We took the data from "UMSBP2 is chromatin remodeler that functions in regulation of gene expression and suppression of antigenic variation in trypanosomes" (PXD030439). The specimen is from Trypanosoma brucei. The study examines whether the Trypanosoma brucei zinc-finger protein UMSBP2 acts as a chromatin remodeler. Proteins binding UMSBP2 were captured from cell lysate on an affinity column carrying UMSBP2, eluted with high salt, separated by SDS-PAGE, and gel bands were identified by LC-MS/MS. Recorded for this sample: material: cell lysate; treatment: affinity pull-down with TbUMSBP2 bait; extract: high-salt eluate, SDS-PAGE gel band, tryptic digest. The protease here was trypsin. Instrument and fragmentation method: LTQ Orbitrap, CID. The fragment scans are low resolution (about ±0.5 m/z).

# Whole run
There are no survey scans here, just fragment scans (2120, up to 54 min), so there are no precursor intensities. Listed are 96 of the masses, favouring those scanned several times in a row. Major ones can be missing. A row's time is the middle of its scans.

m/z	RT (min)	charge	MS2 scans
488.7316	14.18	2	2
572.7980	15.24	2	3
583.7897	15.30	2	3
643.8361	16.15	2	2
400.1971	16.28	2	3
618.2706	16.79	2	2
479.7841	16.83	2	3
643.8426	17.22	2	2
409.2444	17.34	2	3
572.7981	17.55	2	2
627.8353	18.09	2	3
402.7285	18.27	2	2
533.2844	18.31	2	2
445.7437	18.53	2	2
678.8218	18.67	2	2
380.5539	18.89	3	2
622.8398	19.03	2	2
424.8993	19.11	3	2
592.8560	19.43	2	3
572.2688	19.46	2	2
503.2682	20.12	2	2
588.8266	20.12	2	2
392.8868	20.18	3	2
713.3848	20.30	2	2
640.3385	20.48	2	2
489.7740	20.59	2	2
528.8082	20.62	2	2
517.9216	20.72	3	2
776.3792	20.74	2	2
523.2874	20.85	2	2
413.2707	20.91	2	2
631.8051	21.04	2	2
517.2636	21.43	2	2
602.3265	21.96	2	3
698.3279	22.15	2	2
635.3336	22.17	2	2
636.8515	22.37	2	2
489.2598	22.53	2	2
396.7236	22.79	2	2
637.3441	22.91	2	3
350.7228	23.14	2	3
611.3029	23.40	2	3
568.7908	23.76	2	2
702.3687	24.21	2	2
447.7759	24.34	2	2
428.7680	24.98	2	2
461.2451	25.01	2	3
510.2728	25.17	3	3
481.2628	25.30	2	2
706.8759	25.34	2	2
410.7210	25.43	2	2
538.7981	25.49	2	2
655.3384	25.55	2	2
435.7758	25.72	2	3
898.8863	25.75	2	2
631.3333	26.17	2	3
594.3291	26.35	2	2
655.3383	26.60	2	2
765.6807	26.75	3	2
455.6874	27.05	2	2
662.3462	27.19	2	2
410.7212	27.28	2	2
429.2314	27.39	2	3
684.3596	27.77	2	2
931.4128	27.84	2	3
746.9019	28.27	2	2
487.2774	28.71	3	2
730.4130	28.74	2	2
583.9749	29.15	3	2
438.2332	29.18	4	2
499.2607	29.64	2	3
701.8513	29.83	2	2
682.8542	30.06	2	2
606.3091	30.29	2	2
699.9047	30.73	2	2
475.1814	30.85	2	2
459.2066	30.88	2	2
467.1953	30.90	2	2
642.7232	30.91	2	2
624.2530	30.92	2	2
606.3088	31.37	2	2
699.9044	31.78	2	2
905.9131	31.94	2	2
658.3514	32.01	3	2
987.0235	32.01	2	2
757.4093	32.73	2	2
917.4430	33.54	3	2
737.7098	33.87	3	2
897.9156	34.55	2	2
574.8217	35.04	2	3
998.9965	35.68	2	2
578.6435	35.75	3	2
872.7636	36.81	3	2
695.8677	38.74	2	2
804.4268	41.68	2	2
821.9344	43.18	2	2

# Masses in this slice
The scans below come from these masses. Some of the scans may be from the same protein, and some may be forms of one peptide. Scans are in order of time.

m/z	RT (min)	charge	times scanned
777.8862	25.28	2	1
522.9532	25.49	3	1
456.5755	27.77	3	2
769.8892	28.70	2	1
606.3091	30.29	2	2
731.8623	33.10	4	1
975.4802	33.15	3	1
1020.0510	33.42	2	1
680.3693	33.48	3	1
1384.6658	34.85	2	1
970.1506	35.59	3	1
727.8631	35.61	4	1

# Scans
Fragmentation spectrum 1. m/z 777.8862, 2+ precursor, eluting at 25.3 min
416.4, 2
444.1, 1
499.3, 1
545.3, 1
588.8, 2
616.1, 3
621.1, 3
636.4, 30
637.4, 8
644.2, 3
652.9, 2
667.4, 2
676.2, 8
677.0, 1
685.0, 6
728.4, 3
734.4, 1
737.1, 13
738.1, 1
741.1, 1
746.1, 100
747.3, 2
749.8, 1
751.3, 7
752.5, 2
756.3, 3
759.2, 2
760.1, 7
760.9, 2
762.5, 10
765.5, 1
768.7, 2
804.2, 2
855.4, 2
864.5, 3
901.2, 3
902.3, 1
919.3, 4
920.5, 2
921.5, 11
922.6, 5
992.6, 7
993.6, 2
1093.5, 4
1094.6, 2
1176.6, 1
Best match: GEQM(ox)TAGLDGYIKR (prob. 99%)
Source protein: Fructose-bisphosphate aldolase, glycosomal (ALD, P07752)
Peaks accounted for: 416.4 is y3, 636.4 is y5, 751.3 is y6, 864.5 is y7, 921.5 is y8, 992.6 is y9, 1093.5 is y10, 685.0 is y12++, 919.3 is b9, 676.2 is y12-H2O++, 616.1 is b6-H2O, 901.2 is b9-H2O, 637.4 is y5 M+1, 902.3 is b9-H2O M+1, 922.6 is y8 M+1, 993.6 is y9 M+1, 1094.6 is y10 M+1

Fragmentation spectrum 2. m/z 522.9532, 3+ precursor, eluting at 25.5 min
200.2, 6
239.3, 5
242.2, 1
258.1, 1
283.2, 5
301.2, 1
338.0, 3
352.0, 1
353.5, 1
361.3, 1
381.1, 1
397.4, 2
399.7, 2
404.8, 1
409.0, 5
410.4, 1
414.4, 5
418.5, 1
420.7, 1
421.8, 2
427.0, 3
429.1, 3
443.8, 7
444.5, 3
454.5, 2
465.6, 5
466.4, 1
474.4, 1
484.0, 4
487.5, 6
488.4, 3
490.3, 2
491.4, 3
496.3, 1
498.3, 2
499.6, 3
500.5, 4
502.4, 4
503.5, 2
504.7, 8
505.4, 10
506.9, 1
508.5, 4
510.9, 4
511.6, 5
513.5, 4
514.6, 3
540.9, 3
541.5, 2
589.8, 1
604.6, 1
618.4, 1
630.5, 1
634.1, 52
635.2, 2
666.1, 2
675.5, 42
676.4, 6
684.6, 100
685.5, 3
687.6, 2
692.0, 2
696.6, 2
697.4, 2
Best match: AKTGETFPQYLRR (prob. 95%)
Source protein: Fructose-bisphosphate aldolase, glycosomal (ALD, P07752)
Peaks accounted for: 444.5 is y3, 540.9 is y8++, 634.1 is y10++, 684.6 is y11++, 200.2 is b2, 675.5 is y11-H2O++, 283.2 is b3-H2O

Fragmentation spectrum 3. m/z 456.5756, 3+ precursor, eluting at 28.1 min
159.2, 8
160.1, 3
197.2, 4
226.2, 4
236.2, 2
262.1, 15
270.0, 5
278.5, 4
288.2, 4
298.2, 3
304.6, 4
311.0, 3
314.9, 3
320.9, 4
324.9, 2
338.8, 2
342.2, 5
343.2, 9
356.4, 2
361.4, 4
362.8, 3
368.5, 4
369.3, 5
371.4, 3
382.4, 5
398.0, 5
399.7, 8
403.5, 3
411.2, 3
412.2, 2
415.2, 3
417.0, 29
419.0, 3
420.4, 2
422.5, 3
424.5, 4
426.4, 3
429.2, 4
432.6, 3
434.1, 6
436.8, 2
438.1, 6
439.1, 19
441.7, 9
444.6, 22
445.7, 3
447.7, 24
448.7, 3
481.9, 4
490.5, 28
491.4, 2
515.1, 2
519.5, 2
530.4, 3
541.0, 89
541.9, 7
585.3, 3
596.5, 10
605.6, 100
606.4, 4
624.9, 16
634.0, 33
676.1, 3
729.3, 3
Compared with scan 2, the neutral mass is about 199.13 Da lighter. Recurring here: scan 2's y3, y8++ and y10++.
Best match: TGETFPQYLRR (prob. 99%)
Source protein: Fructose-bisphosphate aldolase, glycosomal (ALD, P07752)
Peaks accounted for: 444.6 is y3, 417.0 is y6++, 490.5 is y7++, 541.0 is y8++, 605.6 is y9++, 634.0 is y10++, 159.2 is b2, 288.2 is b3, 596.5 is y9-H2O++, 624.9 is y10-H2O++, 445.7 is y3 M+1

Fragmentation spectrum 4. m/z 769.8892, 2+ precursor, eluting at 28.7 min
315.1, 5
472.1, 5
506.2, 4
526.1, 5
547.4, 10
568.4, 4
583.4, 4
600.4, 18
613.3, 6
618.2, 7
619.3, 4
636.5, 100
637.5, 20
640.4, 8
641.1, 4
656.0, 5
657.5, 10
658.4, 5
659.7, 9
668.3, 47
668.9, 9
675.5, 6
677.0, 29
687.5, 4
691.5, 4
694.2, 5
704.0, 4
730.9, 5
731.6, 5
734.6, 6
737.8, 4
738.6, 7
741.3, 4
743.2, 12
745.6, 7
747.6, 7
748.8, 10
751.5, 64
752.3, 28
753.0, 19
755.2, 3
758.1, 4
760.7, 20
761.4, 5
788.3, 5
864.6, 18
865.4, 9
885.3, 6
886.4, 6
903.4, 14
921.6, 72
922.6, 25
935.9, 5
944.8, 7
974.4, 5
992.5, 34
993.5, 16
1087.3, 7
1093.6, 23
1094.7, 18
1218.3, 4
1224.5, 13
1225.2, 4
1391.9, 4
Against scan 1, the neutral mass is about 15.99 Da lighter. The peaks in common include scan 1's y5, y6, y7, y8, y9 and y10. Shifted by that mass, divided by the ion's charge: scan 1's b9 to 903.4, y12++ to 677.0.
Best match: GEQMTAGLDGYIKR (prob. 99%)
Source protein: Fructose-bisphosphate aldolase, glycosomal (ALD, P07752)
Peaks accounted for: 636.5 is y5, 751.5 is y6, 864.6 is y7, 921.6 is y8, 992.5 is y9, 1093.6 is y10, 1224.5 is y11, 677.0 is y12++, 315.1 is b3, 618.2 is b6, 675.5 is b7, 788.3 is b8, 903.4 is b9, 974.4 is y9-H2O, 600.4 is b6-H2O, 657.5 is b7-H2O, 885.3 is b9-H2O, 886.4 is b9-NH3, 547.4 is b5 or y10++, 760.7 is p-H2O++, 637.5 is y5 M+1, 658.4 is b7-H2O M+1, 752.3 is y6 M+1, 865.4 is y7 M+1, 922.6 is y8 M+1, 993.5 is y9 M+1, 1094.7 is y10 M+1

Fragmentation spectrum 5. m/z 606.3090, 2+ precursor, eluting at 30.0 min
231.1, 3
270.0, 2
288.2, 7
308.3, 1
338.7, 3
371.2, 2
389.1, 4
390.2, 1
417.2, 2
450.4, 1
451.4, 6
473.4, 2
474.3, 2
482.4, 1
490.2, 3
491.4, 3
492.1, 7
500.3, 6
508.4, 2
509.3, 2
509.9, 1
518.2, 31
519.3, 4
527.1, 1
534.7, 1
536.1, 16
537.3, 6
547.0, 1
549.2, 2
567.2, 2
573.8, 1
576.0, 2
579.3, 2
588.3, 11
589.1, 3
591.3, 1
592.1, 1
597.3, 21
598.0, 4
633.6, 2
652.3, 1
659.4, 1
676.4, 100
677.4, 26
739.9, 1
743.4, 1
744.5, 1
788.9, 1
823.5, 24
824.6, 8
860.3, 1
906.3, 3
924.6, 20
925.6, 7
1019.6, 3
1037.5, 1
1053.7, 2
Best match: TGETFPQYLR (prob. 99%)
Source protein: Fructose-bisphosphate aldolase, glycosomal (ALD, P07752)
Peaks accounted for: 451.4 is y3, 579.3 is y4, 676.4 is y5, 338.7 is y5++, 823.5 is y6, 924.6 is y7, 389.1 is b4, 536.1 is b5, 371.2 is b4-H2O, 518.2 is b5-H2O, 1019.6 is b9-H2O, 597.3 is p-H2O++, 390.2 is b4 M+1, 519.3 is b5-H2O M+1, 537.3 is b5 M+1, 677.4 is y5 M+1, 824.6 is y6 M+1, 925.6 is y7 M+1

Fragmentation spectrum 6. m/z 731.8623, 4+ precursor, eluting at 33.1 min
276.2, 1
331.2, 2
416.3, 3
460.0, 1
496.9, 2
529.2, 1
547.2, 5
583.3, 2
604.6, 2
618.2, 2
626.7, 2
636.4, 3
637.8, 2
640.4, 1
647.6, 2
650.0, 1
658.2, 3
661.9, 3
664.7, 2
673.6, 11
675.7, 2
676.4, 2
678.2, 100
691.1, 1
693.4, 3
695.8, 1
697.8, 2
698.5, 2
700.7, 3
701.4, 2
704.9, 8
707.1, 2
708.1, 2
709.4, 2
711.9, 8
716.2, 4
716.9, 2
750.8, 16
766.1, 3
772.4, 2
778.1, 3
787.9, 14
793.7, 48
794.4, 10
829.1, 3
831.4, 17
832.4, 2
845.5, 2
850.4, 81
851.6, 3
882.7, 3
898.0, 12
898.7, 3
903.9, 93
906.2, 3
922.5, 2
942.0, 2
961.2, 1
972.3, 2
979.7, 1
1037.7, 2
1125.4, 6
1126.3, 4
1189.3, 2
Best match: TDC(cam)GLEPLVEGAKGEQM(ox)TAGLDGYIKR (prob. 90%)
Source protein: Fructose-bisphosphate aldolase, glycosomal (ALD, P07752)
Peaks accounted for: 416.3 is y3, 636.4 is y5, 778.1 is y14++, 906.2 is y17++, 1125.4 is y21++, 750.8 is y21+++, 793.7 is y22+++, 831.4 is y23+++, 850.4 is y24+++, 903.9 is y25+++, 547.2 is b5, 676.4 is b6, 658.2 is b6-H2O, 787.9 is y22-NH3+++ or y22-H2O+++

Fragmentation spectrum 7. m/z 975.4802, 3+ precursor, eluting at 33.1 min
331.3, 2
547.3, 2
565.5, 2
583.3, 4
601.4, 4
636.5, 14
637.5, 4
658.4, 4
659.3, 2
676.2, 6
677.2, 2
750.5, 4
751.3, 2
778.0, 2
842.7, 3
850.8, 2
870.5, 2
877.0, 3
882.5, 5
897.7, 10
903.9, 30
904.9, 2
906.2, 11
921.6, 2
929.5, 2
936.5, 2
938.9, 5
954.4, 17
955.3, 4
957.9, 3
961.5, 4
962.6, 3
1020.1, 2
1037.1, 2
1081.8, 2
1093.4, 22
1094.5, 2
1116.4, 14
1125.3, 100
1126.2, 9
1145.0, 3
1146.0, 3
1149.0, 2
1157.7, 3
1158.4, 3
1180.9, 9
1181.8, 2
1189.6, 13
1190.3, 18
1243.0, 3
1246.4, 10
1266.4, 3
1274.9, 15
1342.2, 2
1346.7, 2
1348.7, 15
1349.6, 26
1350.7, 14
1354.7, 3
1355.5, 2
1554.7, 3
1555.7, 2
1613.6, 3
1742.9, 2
The same neutral mass as scan 6, at another charge and at about the same time. Shared peaks include scan 6's b6, y5, y14++, y17++, y21++, y21+++ and y25+++.
Best match: TDC(cam)GLEPLVEGAKGEQM(ox)TAGLDGYIKR (prob. 99%)
Source protein: Fructose-bisphosphate aldolase, glycosomal (ALD, P07752)
Peaks accounted for: 636.5 is y5, 1093.4 is y10, 1554.7 is y14, 778.0 is y14++, 906.2 is y17++, 1020.1 is y19++, 1125.3 is y21++, 750.5 is y21+++, 1189.6 is y22++, 1246.4 is y23++, 1274.9 is y24++, 1354.7 is y25++, 903.9 is y25+++, 676.2 is b6, 1145.0 is b22++, 961.5 is y18-H2O++, 957.9 is b18-H2O++, 1116.4 is y21-H2O++ or y21-NH3++, 1180.9 is y22-H2O++ or y22-NH3++, 637.5 is y5 M+1, 677.2 is b6 M+1, 1094.5 is y10 M+1, 1555.7 is y14 M+1

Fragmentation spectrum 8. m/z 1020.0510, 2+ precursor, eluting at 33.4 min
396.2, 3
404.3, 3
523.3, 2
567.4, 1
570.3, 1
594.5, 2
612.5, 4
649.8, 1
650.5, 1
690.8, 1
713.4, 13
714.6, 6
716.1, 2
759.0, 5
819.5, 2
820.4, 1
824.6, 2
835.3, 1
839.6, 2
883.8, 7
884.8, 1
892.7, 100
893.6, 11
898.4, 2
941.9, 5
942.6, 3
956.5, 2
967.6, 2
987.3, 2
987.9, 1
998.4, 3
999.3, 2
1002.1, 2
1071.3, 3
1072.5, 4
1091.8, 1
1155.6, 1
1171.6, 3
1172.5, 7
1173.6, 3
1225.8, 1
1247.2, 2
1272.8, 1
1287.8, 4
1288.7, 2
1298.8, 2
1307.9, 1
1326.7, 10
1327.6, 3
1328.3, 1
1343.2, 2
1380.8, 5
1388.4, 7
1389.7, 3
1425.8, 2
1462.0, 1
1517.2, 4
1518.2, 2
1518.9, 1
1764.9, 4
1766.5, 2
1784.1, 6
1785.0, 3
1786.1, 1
Best match: GVVPGIKTDC(cam)GLEPLVEGAK (prob. 90%)
Source protein: Fructose-bisphosphate aldolase, glycosomal (ALD, P07752)
Peaks accounted for: 404.3 is y4, 713.4 is y7, 1172.5 is y11, 1287.8 is y12, 759.0 is y14++, 1784.1 is y17, 892.7 is y17++, 941.9 is y18++, 1326.7 is b13, 1764.9 is b17, 824.6 is y8-H2O, 714.6 is y7 M+1, 1173.6 is y11 M+1, 1288.7 is y12 M+1, 1327.6 is b13 M+1, 1785.0 is y17 M+1

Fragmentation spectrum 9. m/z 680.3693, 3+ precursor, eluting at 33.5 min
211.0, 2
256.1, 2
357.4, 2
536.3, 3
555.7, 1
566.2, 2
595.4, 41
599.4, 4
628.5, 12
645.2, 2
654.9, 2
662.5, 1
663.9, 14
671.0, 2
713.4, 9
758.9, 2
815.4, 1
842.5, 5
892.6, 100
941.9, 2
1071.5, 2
Best match: GVVPGIKTDC(cam)GLEPLVEGAK (prob. 90%)
Source protein: Fructose-bisphosphate aldolase, glycosomal (ALD, P07752)
Peaks accounted for: 713.4 is y7, 842.5 is y8, 892.6 is y17++, 595.4 is y17+++, 628.5 is y18+++, 256.1 is b3, 663.9 is b13++, 654.9 is b13-H2O++

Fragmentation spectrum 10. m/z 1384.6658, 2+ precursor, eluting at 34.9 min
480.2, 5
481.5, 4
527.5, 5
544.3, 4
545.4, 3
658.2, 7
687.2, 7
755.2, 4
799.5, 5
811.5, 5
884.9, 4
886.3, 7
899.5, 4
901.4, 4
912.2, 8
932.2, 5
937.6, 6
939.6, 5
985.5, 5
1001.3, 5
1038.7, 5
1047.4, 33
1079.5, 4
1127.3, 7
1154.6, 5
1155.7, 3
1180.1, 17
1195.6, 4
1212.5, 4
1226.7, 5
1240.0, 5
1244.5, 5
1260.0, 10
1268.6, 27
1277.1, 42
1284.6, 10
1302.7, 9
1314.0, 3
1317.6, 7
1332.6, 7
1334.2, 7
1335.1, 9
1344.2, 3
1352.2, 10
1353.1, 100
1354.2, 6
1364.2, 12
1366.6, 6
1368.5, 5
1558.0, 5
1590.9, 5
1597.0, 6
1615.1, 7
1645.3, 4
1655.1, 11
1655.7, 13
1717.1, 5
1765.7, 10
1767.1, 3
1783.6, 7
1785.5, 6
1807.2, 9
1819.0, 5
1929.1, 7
Against scan 7, the neutral mass is about 156.10 Da lighter. Moved by the same mass, divided by the ion's charge: that scan's y5 to 480.2 (y4 here), y10 to 937.6 (y9 here), y21++ to 1047.4 (y20++ here).
Best match: TDC(cam)GLEPLVEGAKGEQM(ox)TAGLDGYIK (prob. 90%)
Source protein: Fructose-bisphosphate aldolase, glycosomal (ALD, P07752)
Peaks accounted for: 480.2 is y4, 937.6 is y9, 1212.5 is y11, 799.5 is y15++, 1047.4 is y20++, 1334.2 is y25++, 886.3 is b8, 985.5 is b9, 1765.7 is y17-H2O, 658.2 is b6-H2O, 755.2 is b7-H2O, 1302.7 is b25-H2O++

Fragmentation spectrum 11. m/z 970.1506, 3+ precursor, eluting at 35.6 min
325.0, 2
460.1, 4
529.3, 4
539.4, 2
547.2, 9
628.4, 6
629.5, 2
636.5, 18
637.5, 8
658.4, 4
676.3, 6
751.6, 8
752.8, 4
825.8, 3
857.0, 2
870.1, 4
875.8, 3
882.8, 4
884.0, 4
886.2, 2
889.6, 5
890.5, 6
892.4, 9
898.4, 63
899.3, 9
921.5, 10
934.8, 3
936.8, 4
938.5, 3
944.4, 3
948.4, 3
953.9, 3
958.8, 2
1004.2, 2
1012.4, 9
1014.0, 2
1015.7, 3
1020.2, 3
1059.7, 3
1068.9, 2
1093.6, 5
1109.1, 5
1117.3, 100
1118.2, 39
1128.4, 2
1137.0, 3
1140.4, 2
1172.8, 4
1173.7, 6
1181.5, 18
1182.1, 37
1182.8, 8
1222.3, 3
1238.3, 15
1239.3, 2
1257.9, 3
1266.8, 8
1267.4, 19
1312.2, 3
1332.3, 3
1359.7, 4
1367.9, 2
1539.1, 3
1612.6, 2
Compared with scan 7, this peptide measures about 15.99 Da lighter. Shared peaks include scan 7's b6, y5 and y10. Shifted by that mass, divided by the ion's charge: scan 7's b22++ to 1137.0, y19++ to 1012.4, y21++ to 1117.3, y22++ to 1181.5, y23++ to 1238.3.
Best match: TDC(cam)GLEPLVEGAKGEQMTAGLDGYIKR (prob. 99%)
Source protein: Fructose-bisphosphate aldolase, glycosomal (ALD, P07752)
Peaks accounted for: 636.5 is y5, 751.6 is y6, 921.5 is y8, 1093.6 is y10, 1012.4 is y19++, 1117.3 is y21++, 1181.5 is y22++, 1238.3 is y23++, 1266.8 is y24++, 547.2 is b5, 676.3 is b6, 1137.0 is b22++, 892.4 is y25-H2O+++, 529.3 is b5-H2O, 1014.0 is b20-H2O++, 898.4 is y17++ or y25+++, 637.5 is y5 M+1

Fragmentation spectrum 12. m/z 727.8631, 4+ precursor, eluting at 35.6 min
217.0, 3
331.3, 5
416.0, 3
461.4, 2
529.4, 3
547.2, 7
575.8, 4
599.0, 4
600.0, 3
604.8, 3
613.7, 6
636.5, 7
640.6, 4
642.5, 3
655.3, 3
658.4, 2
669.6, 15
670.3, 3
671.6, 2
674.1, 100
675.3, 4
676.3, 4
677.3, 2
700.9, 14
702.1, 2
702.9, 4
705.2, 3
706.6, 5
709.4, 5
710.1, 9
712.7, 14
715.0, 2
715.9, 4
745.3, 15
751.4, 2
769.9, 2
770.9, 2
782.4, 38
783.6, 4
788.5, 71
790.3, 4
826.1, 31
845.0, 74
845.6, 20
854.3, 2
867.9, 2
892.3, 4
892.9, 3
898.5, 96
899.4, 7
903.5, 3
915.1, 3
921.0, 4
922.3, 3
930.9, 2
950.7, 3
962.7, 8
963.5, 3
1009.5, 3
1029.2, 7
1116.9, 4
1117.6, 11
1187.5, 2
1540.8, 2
The same neutral mass as scan 11, at another charge and at about the same time. Shared peaks include scan 11's b5, y5, y6 and y21++.
Best match: TDC(cam)GLEPLVEGAKGEQMTAGLDGYIKR (prob. 99%)
Source protein: Fructose-bisphosphate aldolase, glycosomal (ALD, P07752)
Peaks accounted for: 636.5 is y5, 751.4 is y6, 461.4 is y8++, 962.7 is y18++, 712.7 is y20+++, 1117.6 is y21++, 788.5 is y22+++, 826.1 is y23+++, 845.0 is y24+++, 217.0 is b2, 547.2 is b5, 903.5 is y8-H2O, 745.3 is y21+++ or a7, 782.4 is y22-H2O+++ or y22-NH3+++

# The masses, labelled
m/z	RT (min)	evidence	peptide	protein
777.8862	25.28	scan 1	GEQM(ox)TAGLDGYIKR	ALD
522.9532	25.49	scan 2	AKTGETFPQYLRR	ALD
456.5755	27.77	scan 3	TGETFPQYLRR	ALD
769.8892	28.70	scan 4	GEQMTAGLDGYIKR	ALD
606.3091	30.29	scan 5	TGETFPQYLR	ALD
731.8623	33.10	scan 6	TDC(cam)GLEPLVEGAKGEQM(ox)TAGLDGYIKR	ALD
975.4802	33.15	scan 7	TDC(cam)GLEPLVEGAKGEQM(ox)TAGLDGYIKR	ALD
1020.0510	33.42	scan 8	GVVPGIKTDC(cam)GLEPLVEGAK	ALD
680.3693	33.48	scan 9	GVVPGIKTDC(cam)GLEPLVEGAK	ALD
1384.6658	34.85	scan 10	TDC(cam)GLEPLVEGAKGEQM(ox)TAGLDGYIK	ALD
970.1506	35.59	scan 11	TDC(cam)GLEPLVEGAKGEQMTAGLDGYIKR	ALD
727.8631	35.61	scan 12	TDC(cam)GLEPLVEGAKGEQMTAGLDGYIKR	ALD

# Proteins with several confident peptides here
- Scans 1, 2, 3, 4, 5, 6, 7, 8, 9, 10, 11 and 12: 7 peptides of Fructose-bisphosphate aldolase, glycosomal (ALD, P07752). These scans cover residues 97-109 and 111-144 of its 372 residues.